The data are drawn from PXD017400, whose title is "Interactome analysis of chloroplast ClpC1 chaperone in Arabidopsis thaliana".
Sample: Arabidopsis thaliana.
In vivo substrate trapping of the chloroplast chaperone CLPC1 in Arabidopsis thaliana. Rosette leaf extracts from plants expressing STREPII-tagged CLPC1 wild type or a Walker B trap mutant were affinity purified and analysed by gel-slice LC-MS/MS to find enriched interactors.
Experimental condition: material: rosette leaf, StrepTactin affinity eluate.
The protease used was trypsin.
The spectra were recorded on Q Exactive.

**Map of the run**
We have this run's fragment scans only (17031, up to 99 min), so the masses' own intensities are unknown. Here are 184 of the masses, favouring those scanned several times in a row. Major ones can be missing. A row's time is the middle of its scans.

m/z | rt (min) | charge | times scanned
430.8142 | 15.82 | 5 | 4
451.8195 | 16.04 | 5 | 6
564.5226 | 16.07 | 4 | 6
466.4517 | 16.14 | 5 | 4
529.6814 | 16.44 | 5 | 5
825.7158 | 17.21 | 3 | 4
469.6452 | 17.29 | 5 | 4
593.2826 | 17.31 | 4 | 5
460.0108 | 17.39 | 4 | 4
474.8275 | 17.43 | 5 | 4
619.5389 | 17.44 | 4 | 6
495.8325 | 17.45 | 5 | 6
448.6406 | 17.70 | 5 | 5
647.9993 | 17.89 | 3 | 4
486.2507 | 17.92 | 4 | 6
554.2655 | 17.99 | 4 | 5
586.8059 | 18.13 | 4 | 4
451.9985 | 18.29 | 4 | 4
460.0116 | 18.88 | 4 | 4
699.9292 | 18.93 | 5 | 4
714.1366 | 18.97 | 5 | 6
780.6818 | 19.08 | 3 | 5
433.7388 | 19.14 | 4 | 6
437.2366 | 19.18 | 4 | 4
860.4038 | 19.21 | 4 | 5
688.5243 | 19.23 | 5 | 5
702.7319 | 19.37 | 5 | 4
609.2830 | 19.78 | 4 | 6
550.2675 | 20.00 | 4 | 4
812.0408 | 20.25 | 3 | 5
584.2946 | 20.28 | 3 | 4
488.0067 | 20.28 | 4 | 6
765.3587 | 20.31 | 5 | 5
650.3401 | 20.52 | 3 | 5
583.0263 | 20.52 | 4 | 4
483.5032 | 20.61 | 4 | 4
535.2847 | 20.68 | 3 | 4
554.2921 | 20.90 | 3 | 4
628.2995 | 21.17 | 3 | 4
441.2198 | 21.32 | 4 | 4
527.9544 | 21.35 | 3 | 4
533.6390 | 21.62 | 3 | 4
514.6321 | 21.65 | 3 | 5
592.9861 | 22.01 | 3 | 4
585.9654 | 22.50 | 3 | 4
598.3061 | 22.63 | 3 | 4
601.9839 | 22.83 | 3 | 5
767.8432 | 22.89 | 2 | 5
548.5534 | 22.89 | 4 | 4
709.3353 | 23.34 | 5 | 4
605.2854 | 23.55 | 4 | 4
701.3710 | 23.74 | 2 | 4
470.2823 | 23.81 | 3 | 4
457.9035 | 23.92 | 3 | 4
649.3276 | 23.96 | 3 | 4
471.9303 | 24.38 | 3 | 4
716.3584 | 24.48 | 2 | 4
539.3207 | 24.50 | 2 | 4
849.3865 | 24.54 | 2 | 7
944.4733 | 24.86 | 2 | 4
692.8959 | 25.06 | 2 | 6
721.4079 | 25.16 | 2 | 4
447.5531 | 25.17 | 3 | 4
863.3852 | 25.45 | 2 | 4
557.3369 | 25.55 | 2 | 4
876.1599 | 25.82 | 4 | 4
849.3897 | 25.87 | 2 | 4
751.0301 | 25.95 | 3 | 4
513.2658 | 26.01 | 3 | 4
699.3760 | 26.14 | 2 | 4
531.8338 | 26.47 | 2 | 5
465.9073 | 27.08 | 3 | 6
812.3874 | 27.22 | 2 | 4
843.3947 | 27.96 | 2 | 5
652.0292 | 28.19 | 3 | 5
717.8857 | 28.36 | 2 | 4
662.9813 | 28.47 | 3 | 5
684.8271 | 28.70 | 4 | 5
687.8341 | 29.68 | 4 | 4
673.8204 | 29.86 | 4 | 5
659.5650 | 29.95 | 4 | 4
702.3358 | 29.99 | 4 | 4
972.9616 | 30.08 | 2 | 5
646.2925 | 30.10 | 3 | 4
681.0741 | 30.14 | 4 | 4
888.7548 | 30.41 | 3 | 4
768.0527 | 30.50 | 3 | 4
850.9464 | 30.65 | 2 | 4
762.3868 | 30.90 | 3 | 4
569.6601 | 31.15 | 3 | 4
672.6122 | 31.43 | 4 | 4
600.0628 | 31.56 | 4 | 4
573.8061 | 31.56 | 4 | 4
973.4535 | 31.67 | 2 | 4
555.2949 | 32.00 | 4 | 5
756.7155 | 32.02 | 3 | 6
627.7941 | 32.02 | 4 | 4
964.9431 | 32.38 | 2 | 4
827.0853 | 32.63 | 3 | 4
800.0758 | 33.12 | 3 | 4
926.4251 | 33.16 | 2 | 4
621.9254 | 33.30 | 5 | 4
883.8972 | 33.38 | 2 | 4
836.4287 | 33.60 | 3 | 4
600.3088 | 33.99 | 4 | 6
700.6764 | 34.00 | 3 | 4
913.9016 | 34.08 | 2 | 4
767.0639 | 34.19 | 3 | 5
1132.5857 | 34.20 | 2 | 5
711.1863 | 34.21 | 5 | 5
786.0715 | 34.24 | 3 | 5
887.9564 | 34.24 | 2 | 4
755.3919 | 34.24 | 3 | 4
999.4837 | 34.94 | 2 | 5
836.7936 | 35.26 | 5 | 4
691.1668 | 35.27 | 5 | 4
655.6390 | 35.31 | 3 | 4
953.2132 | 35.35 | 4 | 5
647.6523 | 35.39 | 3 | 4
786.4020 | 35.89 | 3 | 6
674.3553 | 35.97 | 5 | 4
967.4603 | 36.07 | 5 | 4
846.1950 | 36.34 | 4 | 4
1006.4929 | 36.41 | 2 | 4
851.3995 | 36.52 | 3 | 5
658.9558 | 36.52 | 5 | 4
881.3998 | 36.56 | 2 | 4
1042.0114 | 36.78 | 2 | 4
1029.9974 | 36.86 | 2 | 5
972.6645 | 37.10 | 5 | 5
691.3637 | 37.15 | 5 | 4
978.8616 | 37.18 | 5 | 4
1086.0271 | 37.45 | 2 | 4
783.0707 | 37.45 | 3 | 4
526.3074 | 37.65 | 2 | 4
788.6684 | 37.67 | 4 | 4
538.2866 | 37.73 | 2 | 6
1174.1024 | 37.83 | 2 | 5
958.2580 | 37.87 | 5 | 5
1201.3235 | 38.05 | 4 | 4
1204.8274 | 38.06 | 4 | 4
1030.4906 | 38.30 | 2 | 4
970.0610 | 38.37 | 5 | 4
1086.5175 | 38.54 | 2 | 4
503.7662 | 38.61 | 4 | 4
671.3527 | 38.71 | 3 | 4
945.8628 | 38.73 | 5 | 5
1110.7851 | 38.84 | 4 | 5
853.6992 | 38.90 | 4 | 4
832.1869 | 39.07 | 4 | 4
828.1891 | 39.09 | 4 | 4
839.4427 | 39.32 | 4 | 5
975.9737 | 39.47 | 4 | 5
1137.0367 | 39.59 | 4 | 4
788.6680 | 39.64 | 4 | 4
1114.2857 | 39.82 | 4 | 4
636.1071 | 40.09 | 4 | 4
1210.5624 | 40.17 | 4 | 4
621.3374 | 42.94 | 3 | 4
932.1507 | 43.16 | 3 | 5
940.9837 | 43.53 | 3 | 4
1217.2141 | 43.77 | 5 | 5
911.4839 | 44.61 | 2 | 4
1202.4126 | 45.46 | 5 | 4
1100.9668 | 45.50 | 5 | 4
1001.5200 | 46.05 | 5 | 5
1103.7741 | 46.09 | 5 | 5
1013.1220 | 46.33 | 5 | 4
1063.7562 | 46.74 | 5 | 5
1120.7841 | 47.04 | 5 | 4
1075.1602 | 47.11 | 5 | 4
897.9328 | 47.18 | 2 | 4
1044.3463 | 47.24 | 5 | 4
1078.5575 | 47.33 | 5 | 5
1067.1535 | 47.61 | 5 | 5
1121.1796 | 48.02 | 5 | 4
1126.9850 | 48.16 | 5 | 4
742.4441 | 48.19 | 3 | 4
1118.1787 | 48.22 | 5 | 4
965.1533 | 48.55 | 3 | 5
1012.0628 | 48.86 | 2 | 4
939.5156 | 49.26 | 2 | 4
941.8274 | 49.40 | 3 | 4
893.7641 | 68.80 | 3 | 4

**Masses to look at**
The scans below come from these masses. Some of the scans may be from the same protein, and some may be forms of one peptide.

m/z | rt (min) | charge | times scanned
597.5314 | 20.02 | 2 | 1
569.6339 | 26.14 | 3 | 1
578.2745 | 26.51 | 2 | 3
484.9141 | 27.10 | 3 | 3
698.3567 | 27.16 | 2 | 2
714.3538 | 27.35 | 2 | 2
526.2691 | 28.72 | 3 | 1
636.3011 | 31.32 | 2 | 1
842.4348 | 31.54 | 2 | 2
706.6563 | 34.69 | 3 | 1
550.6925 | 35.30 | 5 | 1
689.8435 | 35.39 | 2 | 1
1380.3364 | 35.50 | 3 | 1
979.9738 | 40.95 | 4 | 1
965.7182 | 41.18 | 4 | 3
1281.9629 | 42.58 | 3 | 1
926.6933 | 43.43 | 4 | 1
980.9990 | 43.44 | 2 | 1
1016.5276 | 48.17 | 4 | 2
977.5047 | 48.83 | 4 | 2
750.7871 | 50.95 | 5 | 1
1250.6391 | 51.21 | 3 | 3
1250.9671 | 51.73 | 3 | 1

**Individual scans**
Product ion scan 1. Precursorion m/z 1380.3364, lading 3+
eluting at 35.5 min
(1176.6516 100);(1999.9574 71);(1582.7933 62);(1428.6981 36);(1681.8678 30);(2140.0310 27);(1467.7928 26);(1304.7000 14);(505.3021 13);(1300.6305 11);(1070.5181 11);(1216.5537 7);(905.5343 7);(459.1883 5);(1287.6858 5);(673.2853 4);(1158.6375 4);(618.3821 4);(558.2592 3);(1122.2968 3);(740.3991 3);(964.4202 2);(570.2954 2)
Rank 1: LVAGEQAATSEKDQPSWSNPDM[Oxidation]VVDYQPSSSSLITIGSK
Estimated confidence: 90%
Source protein: hypothetical protein (At3g29240, A0A384KBC8)
Assignments:
(1176.6516 100) <y12>;(1999.9574 71) <b19>;(1582.7933 62) <y15>;(1428.6981 36) <b14>;(1681.8678 30) <y16>;(2140.0310 27) <y20>;(1467.7928 26) <y14>;(1304.7000 14) <y13>;(505.3021 13) <y5>;(1300.6305 11) <b13>;(1070.5181 11) <y20^2+>;(1216.5537 7) <?>;(905.5343 7) <y9>;(459.1883 5) <internal-PDM[Oxidation]V>;(1287.6858 5) <y13-NH3>;(673.2853 4) <internal-PDM[Oxidation]VVD>;(1158.6375 4) <y12-H2O>;(618.3821 4) <y6>;(558.2592 3) <internal-PDM[Oxidation]VV>;(1122.2968 3) <?>;(740.3991 3) <b8>;(964.4202 2) <?>;(570.2954 2) <?>

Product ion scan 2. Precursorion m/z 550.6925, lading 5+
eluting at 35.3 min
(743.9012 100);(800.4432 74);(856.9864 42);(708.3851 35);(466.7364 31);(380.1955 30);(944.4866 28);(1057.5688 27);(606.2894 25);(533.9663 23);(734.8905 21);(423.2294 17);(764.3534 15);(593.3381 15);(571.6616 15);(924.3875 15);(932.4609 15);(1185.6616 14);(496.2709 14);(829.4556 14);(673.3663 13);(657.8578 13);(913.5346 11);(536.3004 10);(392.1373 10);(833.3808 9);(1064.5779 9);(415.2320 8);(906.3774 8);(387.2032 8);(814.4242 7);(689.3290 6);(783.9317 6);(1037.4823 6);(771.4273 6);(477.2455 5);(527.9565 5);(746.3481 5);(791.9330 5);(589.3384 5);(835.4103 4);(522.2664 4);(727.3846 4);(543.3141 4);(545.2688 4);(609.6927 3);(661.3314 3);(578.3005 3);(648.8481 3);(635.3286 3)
Rank 1: IHEPETGC[Carbamidomethyl]LLIATEKLDGVHIFEK
Estimated confidence: 99%
Source protein: hypothetical protein (At3g29240, A0A384KBC8)
Assignments:
(743.9012 100) <y13^2+>;(800.4432 74) <y14^2+>;(856.9864 42) <y15^2+>;(708.3851 35) <y12^2+>;(466.7364 31) <?>;(380.1955 30) <b3>;(944.4866 28) <y8>;(1057.5688 27) <y9>;(606.2894 25) <b5>;(533.9663 23) <y14^3+>;(734.8905 21) <y13-H2O^2+>;(423.2294 17) <y3>;(764.3534 15) <b7>;(593.3381 15) <y10^2+>;(571.6616 15) <y15^3+>;(924.3875 15) <b8>;(932.4609 15) <?>;(1185.6616 14) <y10>;(496.2709 14) <y13^3+>;(829.4556 14) <y7>;(673.3663 13) <y5>;(657.8578 13) <y11^2+>;(913.5346 11) <y16^2+>;(536.3004 10) <y4>;(392.1373 10) <?>;(833.3808 9) <?>;(1064.5779 9) <?>;(415.2320 8) <y7^2+>;(906.3774 8) <b8-H2O>;(387.2032 8) <?>;(814.4242 7) <?>;(689.3290 6) <b6-H2O>;(783.9317 6) <?>;(1037.4823 6) <b9>;(771.4273 6) <?>;(477.2455 5) <b4>;(527.9565 5) <?>;(746.3481 5) <b7-H2O>;(791.9330 5) <y14-NH3^2+>;(589.3384 5) <?>;(835.4103 4) <?>;(522.2664 4) <?>;(727.3846 4) <?>;(543.3141 4) <?>;(545.2688 4) <?>;(609.6927 3) <?>;(661.3314 3) <?>;(578.3005 3) <?>;(648.8481 3) <y11-H2O^2+>;(635.3286 3) <?>

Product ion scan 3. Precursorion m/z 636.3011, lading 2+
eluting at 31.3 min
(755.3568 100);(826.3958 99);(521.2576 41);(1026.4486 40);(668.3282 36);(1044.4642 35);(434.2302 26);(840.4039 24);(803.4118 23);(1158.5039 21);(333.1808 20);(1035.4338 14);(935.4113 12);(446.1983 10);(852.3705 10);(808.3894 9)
Rank 1: LNW[Dioxidation]ASFSTGEK
Estimated confidence: 45%
Other candidates: INW[Dioxidation]ASFSTGEK [45%]
The I/L forms fit the peaks equally well.
Source protein: Polyadenylate-binding protein RBP47A (RBP47A, F4I3B3) (or a close relative)
Assignments (top candidate):
(755.3568 100) <y7>;(826.3958 99) <y8>;(521.2576 41) <y5>;(1026.4486 40) <y9-H2O>;(668.3282 36) <y6>;(1044.4642 35) <y9>;(434.2302 26) <y4>;(840.4039 24) <?>;(803.4118 23) <?>;(1158.5039 21) <y10>;(333.1808 20) <y3>;(1035.4338 14) <?>;(935.4113 12) <?>;(446.1983 10) <b3>;(852.3705 10) <?>;(808.3894 9) <y8-H2O>

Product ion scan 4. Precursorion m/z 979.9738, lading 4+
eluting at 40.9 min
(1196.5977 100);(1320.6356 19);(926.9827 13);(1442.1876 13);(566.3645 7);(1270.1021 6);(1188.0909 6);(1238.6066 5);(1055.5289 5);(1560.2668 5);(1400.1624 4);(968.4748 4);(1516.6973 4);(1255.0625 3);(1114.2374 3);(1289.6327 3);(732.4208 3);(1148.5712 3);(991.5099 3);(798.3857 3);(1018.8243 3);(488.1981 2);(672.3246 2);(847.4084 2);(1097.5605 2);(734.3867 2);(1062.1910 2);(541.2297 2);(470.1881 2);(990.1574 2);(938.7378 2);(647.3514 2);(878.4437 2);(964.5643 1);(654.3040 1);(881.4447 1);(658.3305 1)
Rank 1: SAAEEALQSFSGVTM[Oxidation]PNAEQPFRLNWASFSTGEK[Carbamidomethyl]R
Estimated confidence: 30%
Other candidates: SAAEEALQSFSGVTM[Oxidation]PNAEQPFRLNWASFSTGE[Carbamidomethyl]KR [10%]; none of these [60%]
The site of the modification is ambiguous.
Source protein: Polyadenylate-binding protein RBP47A (RBP47A, F4I3B3), if the peptide is right
Assignments (top candidate):
(1196.5977 100) <y20^2+>;(1320.6356 19) <y22^2+>;(926.9827 13) <y15^2+>;(1442.1876 13) <y25^2+>;(566.3645 7) <?>;(1270.1021 6) <y21^2+>;(1188.0909 6) <y20-NH3^2+>;(1238.6066 5) <?>;(1055.5289 5) <y17^2+>;(1560.2668 5) <?>;(1400.1624 4) <?>;(968.4748 4) <y8>;(1516.6973 4) <?>;(1255.0625 3) <?>;(1114.2374 3) <?>;(1289.6327 3) <b24^2+>;(732.4208 3) <?>;(1148.5712 3) <?>;(991.5099 3) <?>;(798.3857 3) <?>;(1018.8243 3) <?>;(488.1981 2) <b5>;(672.3246 2) <b7>;(847.4084 2) <?>;(1097.5605 2) <?>;(734.3867 2) <y6>;(1062.1910 2) <?>;(541.2297 2) <b6-H2O>;(470.1881 2) <b5-H2O>;(990.1574 2) <?>;(938.7378 2) <?>;(647.3514 2) <y5>;(878.4437 2) <y14^2+>;(964.5643 1) <?>;(654.3040 1) <b7-H2O>;(881.4447 1) <y7>;(658.3305 1) <?>

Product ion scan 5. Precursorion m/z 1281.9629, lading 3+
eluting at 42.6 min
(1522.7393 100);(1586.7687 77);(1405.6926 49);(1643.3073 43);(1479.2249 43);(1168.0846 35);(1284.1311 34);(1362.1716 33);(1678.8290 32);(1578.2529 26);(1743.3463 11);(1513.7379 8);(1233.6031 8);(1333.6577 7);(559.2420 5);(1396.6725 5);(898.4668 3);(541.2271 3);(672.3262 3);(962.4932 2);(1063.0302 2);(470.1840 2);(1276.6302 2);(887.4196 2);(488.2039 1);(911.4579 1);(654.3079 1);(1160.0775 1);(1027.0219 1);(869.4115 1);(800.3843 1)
Rank 1: SAAEEALQSFSGVTMPNAEQPFRLNWASFSTGEKR
Estimated confidence: 90%
Source protein: Polyadenylate-binding protein RBP47A (RBP47A, F4I3B3)
Assignments:
(1522.7393 100) <y27^2+>;(1586.7687 77) <y28^2+>;(1405.6926 49) <y25^2+>;(1643.3073 43) <y29^2+>;(1479.2249 43) <y26^2+>;(1168.0846 35) <y20^2+>;(1284.1311 34) <y22^2+>;(1362.1716 33) <y24^2+>;(1678.8290 32) <y30^2+>;(1578.2529 26) <y28-NH3^2+>;(1743.3463 11) <y31^2+>;(1513.7379 8) <y27-H2O^2+>;(1233.6031 8) <y21^2+>;(1333.6577 7) <y23^2+>;(559.2420 5) <b6>;(1396.6725 5) <y25-H2O^2+>;(898.4668 3) <y15^2+>;(541.2271 3) <b6-H2O>;(672.3262 3) <b7>;(962.4932 2) <y16^2+>;(1063.0302 2) <?>;(470.1840 2) <b5-H2O>;(1276.6302 2) <?>;(887.4196 2) <b9>;(488.2039 1) <b5>;(911.4579 1) <y8>;(654.3079 1) <b7-H2O>;(1160.0775 1) <?>;(1027.0219 1) <y17^2+>;(869.4115 1) <b9-H2O>;(800.3843 1) <b8>

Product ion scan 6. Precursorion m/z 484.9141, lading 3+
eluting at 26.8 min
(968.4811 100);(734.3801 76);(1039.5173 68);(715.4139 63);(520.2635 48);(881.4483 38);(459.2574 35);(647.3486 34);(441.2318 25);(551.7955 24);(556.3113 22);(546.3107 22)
Rank 1: LNWASFSTGEK[Carbamidomethyl]R
Estimated confidence: 20%
Other candidates: LNWASFSTGE[Carbamidomethyl]KR [10%]; INWASFSTGE[Carbamidomethyl]KR [10%]; none of these [60%]
Source protein: Polyadenylate-binding protein RBP47A (RBP47A, F4I3B3) (or a close relative), if the peptide is right
Assignments (top candidate):
(968.4811 100) <y8>;(734.3801 76) <y6>;(1039.5173 68) <y9>;(715.4139 63) <?>;(520.2635 48) <y9^2+>;(881.4483 38) <y7>;(459.2574 35) <?>;(647.3486 34) <y5>;(441.2318 25) <y7^2+>;(551.7955 24) <?>;(556.3113 22) <?>;(546.3107 22) <?>

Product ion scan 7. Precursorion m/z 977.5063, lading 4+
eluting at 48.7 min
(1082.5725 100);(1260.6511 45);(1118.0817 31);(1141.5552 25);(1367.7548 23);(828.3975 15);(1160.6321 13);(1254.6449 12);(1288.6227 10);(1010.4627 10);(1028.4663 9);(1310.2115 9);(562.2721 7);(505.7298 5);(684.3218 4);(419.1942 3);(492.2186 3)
Rank 1: RASEN[Deamidated]GPDLSIFVGDLAPDVSDAVLLETFAGRYPSVK
Estimated confidence: 50%
Other candidates: none of these [50%]
Source protein: Polyadenylate-binding protein RBP47A (RBP47A, F4I3B3), if the peptide is right
Assignments:
(1082.5725 100) <y20^2+>;(1260.6511 45) <y24^2+>;(1118.0817 31) <y21^2+>;(1141.5552 25) <b11>;(1367.7548 23) <y12>;(828.3975 15) <b16-NH3^2+>;(1160.6321 13) <?>;(1254.6449 12) <y11>;(1288.6227 10) <b12>;(1010.4627 10) <b10-H2O>;(1028.4663 9) <b10>;(1310.2115 9) <y25^2+>;(562.2721 7) <b11-H2O^2+>;(505.7298 5) <b10-H2O^2+>;(684.3218 4) <?>;(419.1942 3) <internal-FVGD>;(492.2186 3) <?>

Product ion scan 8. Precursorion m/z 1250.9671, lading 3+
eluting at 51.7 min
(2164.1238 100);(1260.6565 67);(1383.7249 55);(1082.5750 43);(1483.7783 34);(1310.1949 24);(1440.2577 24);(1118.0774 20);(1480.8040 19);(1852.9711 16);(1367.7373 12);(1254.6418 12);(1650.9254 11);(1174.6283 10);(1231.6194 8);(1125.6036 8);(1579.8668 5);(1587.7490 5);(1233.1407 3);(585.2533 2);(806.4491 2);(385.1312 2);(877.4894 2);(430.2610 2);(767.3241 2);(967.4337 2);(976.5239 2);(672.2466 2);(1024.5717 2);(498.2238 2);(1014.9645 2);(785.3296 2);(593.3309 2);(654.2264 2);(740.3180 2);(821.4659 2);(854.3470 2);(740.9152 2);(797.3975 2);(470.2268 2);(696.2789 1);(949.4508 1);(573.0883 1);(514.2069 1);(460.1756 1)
Rank 1: ASEN[Deamidated]GPDLSIFVGDLAPDVSDAVLLETFAGRYPSVK
Estimated confidence: 90%
Source protein: Polyadenylate-binding protein RBP47A (RBP47A, F4I3B3)
Assignments:
(2164.1238 100) <y20>;(1260.6565 67) <y24^2+>;(1383.7249 55) <y26^2+>;(1082.5750 43) <y20^2+>;(1483.7783 34) <y28^2+>;(1310.1949 24) <y25^2+>;(1440.2577 24) <y27^2+>;(1118.0774 20) <y21^2+>;(1480.8040 19) <y13>;(1852.9711 16) <y17>;(1367.7373 12) <y12>;(1254.6418 12) <y11>;(1650.9254 11) <y15>;(1174.6283 10) <y22^2+>;(1231.6194 8) <?>;(1125.6036 8) <y10>;(1579.8668 5) <y14>;(1587.7490 5) <b16>;(1233.1407 3) <?>;(585.2533 2) <internal-PDVSDA>;(806.4491 2) <y7>;(385.1312 2) <b4-H2O>;(877.4894 2) <y8>;(430.2610 2) <y4>;(767.3241 2) <b8-H2O>;(967.4337 2) <b10-H2O>;(976.5239 2) <y18^2+>;(672.2466 2) <b7>;(1024.5717 2) <y9>;(498.2238 2) <?>;(1014.9645 2) <?>;(785.3296 2) <b8>;(593.3309 2) <y5>;(654.2264 2) <b7-H2O>;(740.3180 2) <?>;(821.4659 2) <?>;(854.3470 2) <b9-H2O>;(740.9152 2) <y13^2+>;(797.3975 2) <?>;(470.2268 2) <?>;(696.2789 1) <?>;(949.4508 1) <?>;(573.0883 1) <?>;(514.2069 1) <?>;(460.1756 1) <b5>

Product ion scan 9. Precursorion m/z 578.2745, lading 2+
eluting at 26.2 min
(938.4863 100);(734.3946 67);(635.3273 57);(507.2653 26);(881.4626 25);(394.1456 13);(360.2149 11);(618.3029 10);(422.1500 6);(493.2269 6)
Rank 1: GC[Carbamidomethyl]GFVQFANR
Estimated confidence: 99%
Source protein: Polyadenylate-binding protein RBP47A (RBP47A, F4I3B3)
Assignments:
(938.4863 100) <y8>;(734.3946 67) <y6>;(635.3273 57) <y5>;(507.2653 26) <y4>;(881.4626 25) <y7>;(394.1456 13) <?>;(360.2149 11) <?>;(618.3029 10) <y5-NH3>;(422.1500 6) <b4>;(493.2269 6) <?>

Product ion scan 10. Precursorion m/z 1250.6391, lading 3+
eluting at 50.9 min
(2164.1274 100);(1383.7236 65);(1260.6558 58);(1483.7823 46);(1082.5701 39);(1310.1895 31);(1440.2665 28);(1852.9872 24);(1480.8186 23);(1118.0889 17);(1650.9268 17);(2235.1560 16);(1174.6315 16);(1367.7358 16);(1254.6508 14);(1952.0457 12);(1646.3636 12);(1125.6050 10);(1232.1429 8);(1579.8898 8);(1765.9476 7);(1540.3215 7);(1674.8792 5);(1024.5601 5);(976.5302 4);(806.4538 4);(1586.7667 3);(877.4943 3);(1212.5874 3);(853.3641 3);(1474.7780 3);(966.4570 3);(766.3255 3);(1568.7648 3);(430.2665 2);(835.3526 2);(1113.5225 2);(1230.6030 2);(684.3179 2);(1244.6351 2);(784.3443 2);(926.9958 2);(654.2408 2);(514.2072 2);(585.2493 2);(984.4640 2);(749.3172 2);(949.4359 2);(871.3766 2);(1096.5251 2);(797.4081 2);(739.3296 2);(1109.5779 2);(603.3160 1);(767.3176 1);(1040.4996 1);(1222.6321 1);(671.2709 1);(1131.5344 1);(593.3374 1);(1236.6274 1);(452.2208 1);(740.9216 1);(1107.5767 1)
Against scan 8, this peptide measures about 0.98 Da lighter. The peaks in common include scan 8's y20^2+, y21^2+, y22^2+, y24^2+, y25^2+, y26^2+, y27^2+ and y28^2+. Shifted by that mass: that scan's b7 to 671.27, b8 to 784.34, b16 to 1586.77.
Rank 1: ASENGPDLSIFVGDLAPDVSDAVLLETFAGRYPSVK
Estimated confidence: 99%
Source protein: Polyadenylate-binding protein RBP47A (RBP47A, F4I3B3)
Assignments:
(2164.1274 100) <y20>;(1383.7236 65) <y26^2+>;(1260.6558 58) <y24^2+>;(1483.7823 46) <y28^2+>;(1082.5701 39) <y20^2+>;(1310.1895 31) <y25^2+>;(1440.2665 28) <y27^2+>;(1852.9872 24) <y17>;(1480.8186 23) <y13>;(1118.0889 17) <y21^2+>;(1650.9268 17) <y15>;(2235.1560 16) <y21>;(1174.6315 16) <y22^2+>;(1367.7358 16) <y12>;(1254.6508 14) <y11>;(1952.0457 12) <y18>;(1646.3636 12) <y31^2+>;(1125.6050 10) <y10>;(1232.1429 8) <y23^2+>;(1579.8898 8) <y14>;(1765.9476 7) <y16>;(1540.3215 7) <y29^2+>;(1674.8792 5) <y32^2+>;(1024.5601 5) <y9>;(976.5302 4) <y18^2+>;(806.4538 4) <y7>;(1586.7667 3) <b16>;(877.4943 3) <y8>;(1212.5874 3) <b12-H2O>;(853.3641 3) <b9-H2O>;(1474.7780 3) <y28-H2O^2+>;(966.4570 3) <b10-H2O>;(766.3255 3) <?>;(1568.7648 3) <b16-H2O>;(430.2665 2) <y4>;(835.3526 2) <?>;(1113.5225 2) <b11-H2O>;(1230.6030 2) <b12>;(684.3179 2) <?>;(1244.6351 2) <precursor-H2O^3+>;(784.3443 2) <b8>;(926.9958 2) <y17^2+>;(654.2408 2) <b7-NH3>;(514.2072 2) <?>;(585.2493 2) <internal-PDVSDA>;(984.4640 2) <b10>;(749.3172 2) <?>;(949.4359 2) <?>;(871.3766 2) <b9>;(1096.5251 2) <?>;(797.4081 2) <?>;(739.3296 2) <?>;(1109.5779 2) <y21-NH3^2+>;(603.3160 1) <?>;(767.3176 1) <b8-NH3>;(1040.4996 1) <?>;(1222.6321 1) <?>;(671.2709 1) <b7>;(1131.5344 1) <b11>;(593.3374 1) <?>;(1236.6274 1) <?>;(452.2208 1) <?>;(740.9216 1) <?>;(1107.5767 1) <?>

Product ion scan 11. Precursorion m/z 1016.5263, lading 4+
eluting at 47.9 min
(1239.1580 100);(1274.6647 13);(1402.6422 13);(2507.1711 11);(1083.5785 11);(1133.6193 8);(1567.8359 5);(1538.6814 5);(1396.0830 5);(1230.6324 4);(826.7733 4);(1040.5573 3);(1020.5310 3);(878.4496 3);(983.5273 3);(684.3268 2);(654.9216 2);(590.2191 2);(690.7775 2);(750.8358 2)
Rank 1: ASENGPDLSIFVGDLAPDVSDAVLLETFAGRYPSVK[Carbamidomethyl]GAK
Estimated confidence: 25%
Other candidates: ASENGPDLSIFVGDLAPDVSDAVLLE[Carbamidomethyl]TFAGRYPSVKGAK [10%]; none of these [65%]
The site of the modification is ambiguous.
Source protein: Polyadenylate-binding protein RBP47A (RBP47A, F4I3B3), if the peptide is right
Assignments (top candidate):
(1239.1580 100) <y23^2+>;(1274.6647 13) <y24^2+>;(1402.6422 13) <b14>;(2507.1711 11) <?>;(1083.5785 11) <y20^2+>;(1133.6193 8) <?>;(1567.8359 5) <y14>;(1538.6814 5) <?>;(1396.0830 5) <?>;(1230.6324 4) <y23-NH3^2+>;(826.7733 4) <?>;(1040.5573 3) <?>;(1020.5310 3) <?>;(878.4496 3) <?>;(983.5273 3) <?>;(684.3268 2) <?>;(654.9216 2) <?>;(590.2191 2) <?>;(690.7775 2) <?>;(750.8358 2) <?>

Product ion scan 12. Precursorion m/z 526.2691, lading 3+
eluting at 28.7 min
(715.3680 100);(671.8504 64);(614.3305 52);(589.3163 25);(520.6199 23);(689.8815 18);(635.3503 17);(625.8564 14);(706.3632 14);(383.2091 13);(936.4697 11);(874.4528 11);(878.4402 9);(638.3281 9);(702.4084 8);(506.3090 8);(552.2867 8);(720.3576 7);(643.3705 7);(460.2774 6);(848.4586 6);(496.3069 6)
Rank 1: FSDGRLEEFIHAR
Estimated confidence: 99%
Source protein: Probable choline kinase 1 (CK1, Q9M9H6)
Assignments:
(715.3680 100) <y12^2+>;(671.8504 64) <y11^2+>;(614.3305 52) <y10^2+>;(589.3163 25) <?>;(520.6199 23) <?>;(689.8815 18) <?>;(635.3503 17) <?>;(625.8564 14) <?>;(706.3632 14) <y12-H2O^2+>;(383.2091 13) <y3>;(936.4697 11) <?>;(874.4528 11) <?>;(878.4402 9) <?>;(638.3281 9) <?>;(702.4084 8) <?>;(506.3090 8) <?>;(552.2867 8) <?>;(720.3576 7) <?>;(643.3705 7) <y5>;(460.2774 6) <?>;(848.4586 6) <?>;(496.3069 6) <y4>

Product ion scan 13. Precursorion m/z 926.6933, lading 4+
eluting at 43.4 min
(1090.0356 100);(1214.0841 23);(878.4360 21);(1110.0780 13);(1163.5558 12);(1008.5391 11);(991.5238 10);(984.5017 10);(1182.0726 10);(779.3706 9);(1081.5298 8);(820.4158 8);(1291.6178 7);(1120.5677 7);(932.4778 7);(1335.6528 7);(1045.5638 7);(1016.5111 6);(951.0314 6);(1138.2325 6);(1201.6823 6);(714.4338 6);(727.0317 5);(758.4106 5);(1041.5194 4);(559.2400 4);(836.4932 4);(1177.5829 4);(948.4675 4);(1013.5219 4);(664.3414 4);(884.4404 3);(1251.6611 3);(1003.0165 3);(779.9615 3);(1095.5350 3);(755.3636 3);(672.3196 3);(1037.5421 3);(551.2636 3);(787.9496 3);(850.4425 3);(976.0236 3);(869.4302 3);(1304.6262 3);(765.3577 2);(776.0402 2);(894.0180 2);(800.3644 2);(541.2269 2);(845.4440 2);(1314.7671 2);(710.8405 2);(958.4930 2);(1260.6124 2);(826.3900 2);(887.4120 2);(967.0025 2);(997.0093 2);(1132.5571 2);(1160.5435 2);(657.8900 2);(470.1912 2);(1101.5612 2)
Against scan 5, this peptide measures about 140.12 Da lighter. Recurring here: that scan's b6, b7 and b9. Moved by the same mass, divided by the ion's charge: that scan's y21^2+ to 1163.56 (y20^2+ here), y22^2+ to 1214.08 (y21^2+ here), y25^2+ to 1335.65 (y24^2+ here).
Rank 1: SAAEEALQSFSGVTM[Oxidation]PNAEQPFRLNWASFSTGEK
Estimated confidence: 90%
Source protein: Polyadenylate-binding protein RBP47A (RBP47A, F4I3B3)
Assignments:
(1090.0356 100) <y19^2+>;(1214.0841 23) <y21^2+>;(878.4360 21) <?>;(1110.0780 13) <?>;(1163.5558 12) <y20^2+>;(1008.5391 11) <?>;(991.5238 10) <?>;(984.5017 10) <y17^2+>;(1182.0726 10) <?>;(779.3706 9) <?>;(1081.5298 8) <y19-NH3^2+>;(820.4158 8) <y14^2+>;(1291.6178 7) <?>;(1120.5677 7) <?>;(932.4778 7) <?>;(1335.6528 7) <y24^2+>;(1045.5638 7) <?>;(1016.5111 6) <?>;(951.0314 6) <?>;(1138.2325 6) <?>;(1201.6823 6) <?>;(714.4338 6) <?>;(727.0317 5) <y19^3+>;(758.4106 5) <?>;(1041.5194 4) <y18^2+>;(559.2400 4) <b6>;(836.4932 4) <?>;(1177.5829 4) <?>;(948.4675 4) <?>;(1013.5219 4) <?>;(664.3414 4) <?>;(884.4404 3) <y15^2+>;(1251.6611 3) <?>;(1003.0165 3) <?>;(779.9615 3) <?>;(1095.5350 3) <?>;(755.3636 3) <y7>;(672.3196 3) <b7>;(1037.5421 3) <?>;(551.2636 3) <?>;(787.9496 3) <?>;(850.4425 3) <?>;(976.0236 3) <?>;(869.4302 3) <?>;(1304.6262 3) <?>;(765.3577 2) <?>;(776.0402 2) <y20^3+>;(894.0180 2) <?>;(800.3644 2) <b8>;(541.2269 2) <b6-H2O>;(845.4440 2) <?>;(1314.7671 2) <?>;(710.8405 2) <?>;(958.4930 2) <?>;(1260.6124 2) <?>;(826.3900 2) <y8>;(887.4120 2) <b9>;(967.0025 2) <?>;(997.0093 2) <?>;(1132.5571 2) <?>;(1160.5435 2) <b12-H2O>;(657.8900 2) <?>;(470.1912 2) <b5-H2O>;(1101.5612 2) <?>

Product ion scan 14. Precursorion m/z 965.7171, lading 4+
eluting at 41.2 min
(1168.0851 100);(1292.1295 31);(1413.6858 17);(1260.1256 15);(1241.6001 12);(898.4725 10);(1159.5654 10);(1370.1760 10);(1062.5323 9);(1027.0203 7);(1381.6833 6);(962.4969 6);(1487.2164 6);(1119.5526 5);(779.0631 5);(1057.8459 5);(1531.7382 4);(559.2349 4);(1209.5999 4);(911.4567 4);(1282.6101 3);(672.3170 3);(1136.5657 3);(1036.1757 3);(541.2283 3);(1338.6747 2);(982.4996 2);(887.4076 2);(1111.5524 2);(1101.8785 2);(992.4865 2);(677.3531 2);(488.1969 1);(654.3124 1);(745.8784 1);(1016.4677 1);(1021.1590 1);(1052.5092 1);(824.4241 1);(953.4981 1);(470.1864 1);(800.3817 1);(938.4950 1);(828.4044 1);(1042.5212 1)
Relative to scan 5, this peptide measures about 15.97 Da heavier. The peaks in common include that scan's b7, b8, b9, y8, y15^2+, y16^2+, y17^2+ and y20^2+. Shifted by that mass, divided by the ion's charge: scan 5's y21^2+ to 1241.60, y22^2+ to 1292.13, y24^2+ to 1370.18, y25^2+ to 1413.69, y26^2+ to 1487.22.
Rank 1: SAAEEALQSFSGVTM[Oxidation]PNAEQPFRLNWASFSTGEKR
Estimated confidence: 99%
Source protein: Polyadenylate-binding protein RBP47A (RBP47A, F4I3B3)
Assignments:
(1168.0851 100) <y20^2+>;(1292.1295 31) <y22^2+>;(1413.6858 17) <y25^2+>;(1260.1256 15) <y22-CH4SO^2+>;(1241.6001 12) <y21^2+>;(898.4725 10) <y15^2+>;(1159.5654 10) <y20-NH3^2+>;(1370.1760 10) <y24^2+>;(1062.5323 9) <y18^2+>;(1027.0203 7) <y17^2+>;(1381.6833 6) <y25-CH4SO^2+>;(962.4969 6) <y16^2+>;(1487.2164 6) <y26^2+>;(1119.5526 5) <y19^2+>;(779.0631 5) <y20^3+>;(1057.8459 5) <?>;(1531.7382 4) <?>;(559.2349 4) <b6>;(1209.5999 4) <y21-CH4SO^2+>;(911.4567 4) <y8>;(1282.6101 3) <y11>;(672.3170 3) <b7>;(1136.5657 3) <?>;(1036.1757 3) <?>;(541.2283 3) <b6-H2O>;(1338.6747 2) <?>;(982.4996 2) <y9>;(887.4076 2) <b9>;(1111.5524 2) <?>;(1101.8785 2) <?>;(992.4865 2) <?>;(677.3531 2) <y6>;(488.1969 1) <b5>;(654.3124 1) <b7-H2O>;(745.8784 1) <?>;(1016.4677 1) <b10-H2O>;(1021.1590 1) <?>;(1052.5092 1) <?>;(824.4241 1) <y7>;(953.4981 1) <y16-H2O^2+>;(470.1864 1) <b5-H2O>;(800.3817 1) <b8>;(938.4950 1) <?>;(828.4044 1) <?>;(1042.5212 1) <?>

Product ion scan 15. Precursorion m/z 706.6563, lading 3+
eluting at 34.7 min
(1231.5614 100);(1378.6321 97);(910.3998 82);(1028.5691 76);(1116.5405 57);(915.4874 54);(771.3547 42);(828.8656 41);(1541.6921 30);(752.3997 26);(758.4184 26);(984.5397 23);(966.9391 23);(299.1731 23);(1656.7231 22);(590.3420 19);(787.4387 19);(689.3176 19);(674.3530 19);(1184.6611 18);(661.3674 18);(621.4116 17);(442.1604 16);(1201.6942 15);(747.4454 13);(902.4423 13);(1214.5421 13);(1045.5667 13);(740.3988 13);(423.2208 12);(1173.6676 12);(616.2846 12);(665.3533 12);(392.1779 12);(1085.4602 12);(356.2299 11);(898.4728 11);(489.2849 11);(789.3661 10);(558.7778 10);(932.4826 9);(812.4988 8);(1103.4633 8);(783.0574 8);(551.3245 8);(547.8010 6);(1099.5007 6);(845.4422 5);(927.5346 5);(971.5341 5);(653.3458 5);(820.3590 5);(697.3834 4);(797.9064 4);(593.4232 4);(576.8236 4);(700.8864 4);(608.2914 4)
Rank 1: NAIYDYFDSNYSNKFEK
Estimated confidence: 99%
Source protein: Phenylalanine--tRNA ligase, chloroplastic/mitochondrial (At3g58140, Q94K73)
Assignments:
(1231.5614 100) <y10>;(1378.6321 97) <y11>;(910.3998 82) <y14^2+>;(1028.5691 76) <?>;(1116.5405 57) <y9>;(915.4874 54) <?>;(771.3547 42) <y12^2+>;(828.8656 41) <y13^2+>;(1541.6921 30) <y12>;(752.3997 26) <y6>;(758.4184 26) <?>;(984.5397 23) <?>;(966.9391 23) <y15^2+>;(299.1731 23) <b3>;(1656.7231 22) <y13>;(590.3420 19) <?>;(787.4387 19) <?>;(689.3176 19) <?>;(674.3530 19) <?>;(1184.6611 18) <?>;(661.3674 18) <?>;(621.4116 17) <?>;(442.1604 16) <internal-YDY>;(1201.6942 15) <?>;(747.4454 13) <?>;(902.4423 13) <?>;(1214.5421 13) <y10-NH3>;(1045.5667 13) <?>;(740.3988 13) <?>;(423.2208 12) <y3>;(1173.6676 12) <?>;(616.2846 12) <y10^2+>;(665.3533 12) <y5>;(392.1779 12) <?>;(1085.4602 12) <?>;(356.2299 11) <?>;(898.4728 11) <?>;(489.2849 11) <?>;(789.3661 10) <?>;(558.7778 10) <y9^2+>;(932.4826 9) <?>;(812.4988 8) <?>;(1103.4633 8) <?>;(783.0574 8) <?>;(551.3245 8) <y4>;(547.8010 6) <?>;(1099.5007 6) <y9-NH3>;(845.4422 5) <?>;(927.5346 5) <?>;(971.5341 5) <?>;(653.3458 5) <?>;(820.3590 5) <y13-NH3^2+>;(697.3834 4) <?>;(797.9064 4) <?>;(593.4232 4) <?>;(576.8236 4) <?>;(700.8864 4) <?>;(608.2914 4) <?>

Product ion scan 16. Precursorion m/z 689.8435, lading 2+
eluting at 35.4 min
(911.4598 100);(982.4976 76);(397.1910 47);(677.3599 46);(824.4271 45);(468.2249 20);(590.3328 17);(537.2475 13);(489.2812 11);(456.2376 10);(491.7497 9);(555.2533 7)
Rank 1: LN[Ammonia-loss]WASFSTGEKR
Estimated confidence: 35%
Other candidates: IN[Ammonia-loss]WASFSTGEKR [35%]; none of these [30%]
The I/L forms fit the peaks equally well.
Source protein: Polyadenylate-binding protein RBP47A (RBP47A, F4I3B3) (or a close relative), if the peptide is right
Assignments (top candidate):
(911.4598 100) <y8>;(982.4976 76) <y9>;(397.1910 47) <b3>;(677.3599 46) <y6>;(824.4271 45) <y7>;(468.2249 20) <b4>;(590.3328 17) <y5>;(537.2475 13) <b5-H2O>;(489.2812 11) <y4>;(456.2376 10) <y8^2+>;(491.7497 9) <y9^2+>;(555.2533 7) <b5>

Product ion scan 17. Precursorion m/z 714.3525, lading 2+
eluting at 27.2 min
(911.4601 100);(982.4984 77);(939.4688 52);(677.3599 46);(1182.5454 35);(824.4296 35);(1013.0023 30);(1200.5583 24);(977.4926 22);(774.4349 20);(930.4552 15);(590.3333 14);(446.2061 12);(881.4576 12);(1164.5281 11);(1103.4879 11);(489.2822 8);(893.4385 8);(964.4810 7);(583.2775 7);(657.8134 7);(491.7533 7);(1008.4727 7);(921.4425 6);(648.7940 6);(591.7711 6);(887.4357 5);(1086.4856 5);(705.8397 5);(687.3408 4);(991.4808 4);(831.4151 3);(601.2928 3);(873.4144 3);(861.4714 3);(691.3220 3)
Rank 1: LNW[Dioxidation]ASFSTGEKR
Estimated confidence: 45%
Other candidates: INW[Dioxidation]ASFSTGEKR [45%]
The I/L forms fit the peaks equally well.
Source protein: Polyadenylate-binding protein RBP47A (RBP47A, F4I3B3) (or a close relative)
Assignments (top candidate):
(911.4601 100) <y8>;(982.4984 77) <y9>;(939.4688 52) <?>;(677.3599 46) <y6>;(1182.5454 35) <y10-H2O>;(824.4296 35) <y7>;(1013.0023 30) <?>;(1200.5583 24) <y10>;(977.4926 22) <?>;(774.4349 20) <?>;(930.4552 15) <?>;(590.3333 14) <y5>;(446.2061 12) <b3>;(881.4576 12) <?>;(1164.5281 11) <?>;(1103.4879 11) <?>;(489.2822 8) <y4>;(893.4385 8) <?>;(964.4810 7) <y9-H2O>;(583.2775 7) <?>;(657.8134 7) <y11^2+>;(491.7533 7) <y9^2+>;(1008.4727 7) <?>;(921.4425 6) <?>;(648.7940 6) <?>;(591.7711 6) <?>;(887.4357 5) <?>;(1086.4856 5) <?>;(705.8397 5) <precursor-NH3^2+>;(687.3408 4) <?>;(991.4808 4) <?>;(831.4151 3) <?>;(601.2928 3) <?>;(873.4144 3) <?>;(861.4714 3) <?>;(691.3220 3) <?>

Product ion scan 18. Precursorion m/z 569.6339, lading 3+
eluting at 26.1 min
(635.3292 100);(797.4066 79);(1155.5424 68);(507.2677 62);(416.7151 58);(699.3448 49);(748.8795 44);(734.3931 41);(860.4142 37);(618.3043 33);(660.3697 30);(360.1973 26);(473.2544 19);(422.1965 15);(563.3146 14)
Compared with scan 9, this peptide measures about 551.35 Da heavier. Shared peaks include scan 9's y4, y5 and y6.
Rank 1: IPVGK[Carbamidomethyl]GC[Carbamidomethyl]GFVQFANR
Estimated confidence: 70%
Other candidates: none of these [30%]
Source protein: Polyadenylate-binding protein RBP47A (RBP47A, F4I3B3), if the peptide is right
Assignments:
(635.3292 100) <y5>;(797.4066 79) <y14^2+>;(1155.5424 68) <y10>;(507.2677 62) <y4>;(416.7151 58) <?>;(699.3448 49) <y12^2+>;(748.8795 44) <y13^2+>;(734.3931 41) <y6>;(860.4142 37) <?>;(618.3043 33) <y5-NH3>;(660.3697 30) <?>;(360.1973 26) <y3>;(473.2544 19) <?>;(422.1965 15) <?>;(563.3146 14) <?>

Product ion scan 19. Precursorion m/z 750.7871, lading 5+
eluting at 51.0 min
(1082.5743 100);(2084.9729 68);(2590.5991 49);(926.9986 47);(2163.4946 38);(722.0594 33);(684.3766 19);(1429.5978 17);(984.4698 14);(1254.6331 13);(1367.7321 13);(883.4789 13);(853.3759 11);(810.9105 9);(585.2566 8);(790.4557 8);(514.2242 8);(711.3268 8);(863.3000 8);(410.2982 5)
The same neutral mass as scan 10, at another charge and at about the same time. The peaks in common include that scan's b10, y11, y12, y17^2+ and y20^2+.
Rank 1: ASENGPDLSIFVGDLAPDVSDAVLLETFAGRYPSVK
Estimated confidence: 60%
Other candidates: none of these [40%]
Source protein: Polyadenylate-binding protein RBP47A (RBP47A, F4I3B3), if the peptide is right
Assignments:
(1082.5743 100) <y20^2+>;(2084.9729 68) <?>;(2590.5991 49) <?>;(926.9986 47) <y17^2+>;(2163.4946 38) <?>;(722.0594 33) <y20^3+>;(684.3766 19) <y12^2+>;(1429.5978 17) <?>;(984.4698 14) <b10>;(1254.6331 13) <y11>;(1367.7321 13) <y12>;(883.4789 13) <y16^2+>;(853.3759 11) <b9-H2O>;(810.9105 9) <?>;(585.2566 8) <internal-PDVSDA>;(790.4557 8) <y14^2+>;(514.2242 8) <?>;(711.3268 8) <?>;(863.3000 8) <?>;(410.2982 5) <?>

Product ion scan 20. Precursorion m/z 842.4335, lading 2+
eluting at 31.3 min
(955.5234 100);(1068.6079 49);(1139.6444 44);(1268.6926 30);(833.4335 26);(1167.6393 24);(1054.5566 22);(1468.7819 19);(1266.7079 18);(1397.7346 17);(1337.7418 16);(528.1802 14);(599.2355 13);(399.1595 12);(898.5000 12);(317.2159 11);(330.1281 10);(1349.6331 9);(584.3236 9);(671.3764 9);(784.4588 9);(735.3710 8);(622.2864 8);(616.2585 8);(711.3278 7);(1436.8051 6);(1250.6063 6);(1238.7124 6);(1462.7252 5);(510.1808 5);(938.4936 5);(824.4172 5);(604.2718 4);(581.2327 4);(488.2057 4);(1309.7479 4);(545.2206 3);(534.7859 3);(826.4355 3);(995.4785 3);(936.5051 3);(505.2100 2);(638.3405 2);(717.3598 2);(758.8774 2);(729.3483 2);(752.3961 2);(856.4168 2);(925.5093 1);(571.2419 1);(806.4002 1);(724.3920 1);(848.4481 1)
Rank 1: QSAEEAIGNLN[Ammonia-loss]GTVIGK
Estimated confidence: 70%
Other candidates: none of these [30%]
Source protein: Polyadenylate-binding protein RBP47A (RBP47A, F4I3B3), if the peptide is right
Assignments:
(955.5234 100) <y10>;(1068.6079 49) <y11>;(1139.6444 44) <y12>;(1268.6926 30) <y13>;(833.4335 26) <precursor-H2O^2+>;(1167.6393 24) <?>;(1054.5566 22) <?>;(1468.7819 19) <y15>;(1266.7079 18) <?>;(1397.7346 17) <y14>;(1337.7418 16) <?>;(528.1802 14) <?>;(599.2355 13) <b6-NH3>;(399.1595 12) <?>;(898.5000 12) <y9>;(317.2159 11) <y3>;(330.1281 10) <internal-AEE>;(1349.6331 9) <b14-H2O>;(584.3236 9) <?>;(671.3764 9) <y7>;(784.4588 9) <y8>;(735.3710 8) <?>;(622.2864 8) <?>;(616.2585 8) <b6>;(711.3278 7) <b7-H2O>;(1436.8051 6) <?>;(1250.6063 6) <?>;(1238.7124 6) <?>;(1462.7252 5) <b15-H2O>;(510.1808 5) <?>;(938.4936 5) <y10-NH3>;(824.4172 5) <?>;(604.2718 4) <?>;(581.2327 4) <?>;(488.2057 4) <?>;(1309.7479 4) <?>;(545.2206 3) <b5>;(534.7859 3) <?>;(826.4355 3) <?>;(995.4785 3) <b10-H2O>;(936.5051 3) <?>;(505.2100 2) <?>;(638.3405 2) <?>;(717.3598 2) <?>;(758.8774 2) <?>;(729.3483 2) <b7>;(752.3961 2) <?>;(856.4168 2) <?>;(925.5093 1) <?>;(571.2419 1) <?>;(806.4002 1) <?>;(724.3920 1) <?>;(848.4481 1) <?>

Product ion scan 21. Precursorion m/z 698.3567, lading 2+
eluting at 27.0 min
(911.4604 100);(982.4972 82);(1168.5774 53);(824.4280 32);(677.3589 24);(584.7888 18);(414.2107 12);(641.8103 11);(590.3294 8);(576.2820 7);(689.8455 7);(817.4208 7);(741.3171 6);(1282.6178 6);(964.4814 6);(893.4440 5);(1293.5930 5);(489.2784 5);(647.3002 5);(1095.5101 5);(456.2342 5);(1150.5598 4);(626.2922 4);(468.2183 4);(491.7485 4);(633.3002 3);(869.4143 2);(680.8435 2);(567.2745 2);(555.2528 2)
Compared with scan 14, the neutral mass is about 2464.14 Da lighter. Recurring here: scan 14's y6, y7, y8, y9 and y11.
Rank 1: LNWASFSTGEKR
Estimated confidence: 70%
Other candidates: INWASFSTGEKR [25%]
The I/L forms fit the peaks equally well.
Source protein: Polyadenylate-binding protein RBP47A (RBP47A, F4I3B3) (or a close relative)
Assignments (top candidate):
(911.4604 100) <y8>;(982.4972 82) <y9>;(1168.5774 53) <y10>;(824.4280 32) <y7>;(677.3589 24) <y6>;(584.7888 18) <y10^2+>;(414.2107 12) <b3>;(641.8103 11) <y11^2+>;(590.3294 8) <y5>;(576.2820 7) <y10-NH3^2+>;(689.8455 7) <precursor-NH3^2+>;(817.4208 7) <?>;(741.3171 6) <?>;(1282.6178 6) <y11>;(964.4814 6) <y9-H2O>;(893.4440 5) <y8-H2O>;(1293.5930 5) <?>;(489.2784 5) <y4>;(647.3002 5) <?>;(1095.5101 5) <?>;(456.2342 5) <y8^2+>;(1150.5598 4) <y10-H2O>;(626.2922 4) <?>;(468.2183 4) <?>;(491.7485 4) <y9^2+>;(633.3002 3) <y11-NH3^2+>;(869.4143 2) <?>;(680.8435 2) <?>;(567.2745 2) <?>;(555.2528 2) <b5-NH3>
Likely co-fragmented peptide: RIGFDLDYDEKDSSYNR, 3+, precursor 698.33. Ions: 626.29 -> y5 | 741.32 -> y6 | 817.42 -> b7 | 869.41 -> y7 | 1095.51 -> b9

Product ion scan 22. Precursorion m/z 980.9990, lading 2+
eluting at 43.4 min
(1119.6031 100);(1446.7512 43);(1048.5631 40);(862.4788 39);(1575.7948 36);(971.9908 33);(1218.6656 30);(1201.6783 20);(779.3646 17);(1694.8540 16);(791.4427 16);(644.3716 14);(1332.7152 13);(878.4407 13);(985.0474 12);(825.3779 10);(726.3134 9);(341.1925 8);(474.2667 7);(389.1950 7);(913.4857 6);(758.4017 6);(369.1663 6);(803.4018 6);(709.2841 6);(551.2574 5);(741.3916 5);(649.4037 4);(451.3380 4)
Rank 1: QSGLENNVAWAFGLGLER
Estimated confidence: 99%
Source protein: Phenylalanine--tRNA ligase, chloroplastic/mitochondrial (At3g58140, Q94K73)
Assignments:
(1119.6031 100) <y10>;(1446.7512 43) <y13>;(1048.5631 40) <y9>;(862.4788 39) <y8>;(1575.7948 36) <y14>;(971.9908 33) <precursor-H2O^2+>;(1218.6656 30) <y11>;(1201.6783 20) <?>;(779.3646 17) <?>;(1694.8540 16) <?>;(791.4427 16) <y7>;(644.3716 14) <y6>;(1332.7152 13) <y12>;(878.4407 13) <?>;(985.0474 12) <?>;(825.3779 10) <b8-NH3>;(726.3134 9) <b7-NH3>;(341.1925 8) <?>;(474.2667 7) <y4>;(389.1950 7) <?>;(913.4857 6) <?>;(758.4017 6) <?>;(369.1663 6) <?>;(803.4018 6) <?>;(709.2841 6) <?>;(551.2574 5) <?>;(741.3916 5) <?>;(649.4037 4) <?>;(451.3380 4) <?>

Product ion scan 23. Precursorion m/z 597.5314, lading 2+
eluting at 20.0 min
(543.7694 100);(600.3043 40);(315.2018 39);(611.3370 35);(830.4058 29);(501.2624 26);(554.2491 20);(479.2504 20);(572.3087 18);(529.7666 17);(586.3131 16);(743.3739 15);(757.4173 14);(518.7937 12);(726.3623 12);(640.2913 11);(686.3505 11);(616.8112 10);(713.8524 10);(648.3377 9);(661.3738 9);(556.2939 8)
Rank 1: unidentified

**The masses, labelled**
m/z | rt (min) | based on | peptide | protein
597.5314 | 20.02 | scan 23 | no label | -
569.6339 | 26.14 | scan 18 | IPVGK[Carbamidomethyl]GC[Carbamidomethyl]GFVQFANR (uncertain) | RBP47A, if the peptide is right
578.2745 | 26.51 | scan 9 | GC[Carbamidomethyl]GFVQFANR | RBP47A
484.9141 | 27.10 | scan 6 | LNWASFSTGEK[Carbamidomethyl]R (only a guess) | RBP47A (or a close relative), if the peptide is right
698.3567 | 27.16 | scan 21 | LNWASFSTGEKR (I or L uncertain) | RBP47A (or a close relative)
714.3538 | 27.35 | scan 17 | LNW[Dioxidation]ASFSTGEKR (I or L uncertain) | RBP47A (or a close relative)
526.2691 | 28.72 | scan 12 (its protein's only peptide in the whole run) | FSDGRLEEFIHAR | CK1 (rests on one peptide)
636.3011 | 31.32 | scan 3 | LNW[Dioxidation]ASFSTGEK (I or L uncertain) | RBP47A (or a close relative)
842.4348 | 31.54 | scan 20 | QSAEEAIGNLN[Ammonia-loss]GTVIGK (uncertain) | RBP47A, if the peptide is right
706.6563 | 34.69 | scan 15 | NAIYDYFDSNYSNKFEK | At3g58140
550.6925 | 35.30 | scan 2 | IHEPETGC[Carbamidomethyl]LLIATEKLDGVHIFEK | hypothetical protein (A0A384KBC8)
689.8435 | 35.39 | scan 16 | LN[Ammonia-loss]WASFSTGEKR (only a guess) | RBP47A (or a close relative), if the peptide is right
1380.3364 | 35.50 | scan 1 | LVAGEQAATSEKDQPSWSNPDM[Oxidation]VVDYQPSSSSLITIGSK | hypothetical protein (A0A384KBC8)
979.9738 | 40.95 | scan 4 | SAAEEALQSFSGVTM[Oxidation]PNAEQPFRLNWASFSTGEK[Carbamidomethyl]R (only a guess) | RBP47A, if the peptide is right
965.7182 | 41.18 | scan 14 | SAAEEALQSFSGVTM[Oxidation]PNAEQPFRLNWASFSTGEKR | RBP47A
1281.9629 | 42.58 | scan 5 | SAAEEALQSFSGVTMPNAEQPFRLNWASFSTGEKR | RBP47A
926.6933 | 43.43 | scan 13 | SAAEEALQSFSGVTM[Oxidation]PNAEQPFRLNWASFSTGEK | RBP47A
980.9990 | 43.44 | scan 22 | QSGLENNVAWAFGLGLER | At3g58140
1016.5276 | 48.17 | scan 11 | ASENGPDLSIFVGDLAPDVSDAVLLETFAGRYPSVK[Carbamidomethyl]GAK (only a guess) | RBP47A, if the peptide is right
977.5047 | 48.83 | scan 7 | RASEN[Deamidated]GPDLSIFVGDLAPDVSDAVLLETFAGRYPSVK (uncertain) | RBP47A, if the peptide is right
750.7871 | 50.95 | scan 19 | ASENGPDLSIFVGDLAPDVSDAVLLETFAGRYPSVK (uncertain) | RBP47A, if the peptide is right
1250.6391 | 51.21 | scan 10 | ASENGPDLSIFVGDLAPDVSDAVLLETFAGRYPSVK | RBP47A
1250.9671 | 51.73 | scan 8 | ASEN[Deamidated]GPDLSIFVGDLAPDVSDAVLLETFAGRYPSVK | RBP47A

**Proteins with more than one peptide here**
- Scans 1 and 2: 2 peptides of hypothetical protein (At3g29240, A0A384KBC8). These scans cover residues 85-123 and 128-151 of its 317 residues.
- Scans 3, 5, 8, 9, 10, 13, 14, 17 and 21: 6 peptides of Polyadenylate-binding protein RBP47A (RBP47A, F4I3B3). These scans cover residues 171-241 and 363-372 of its 445 residues. 2 of the peptides could also come from a close relative. Scans 4, 6, 7, 11, 16, 18, 19 and 20 may belong here too.
- Scans 15 and 22: 2 peptides of Phenylalanine--tRNA ligase, chloroplastic/mitochondrial (At3g58140, Q94K73). These scans cover residues 102-118 and 283-300 of its 429 residues.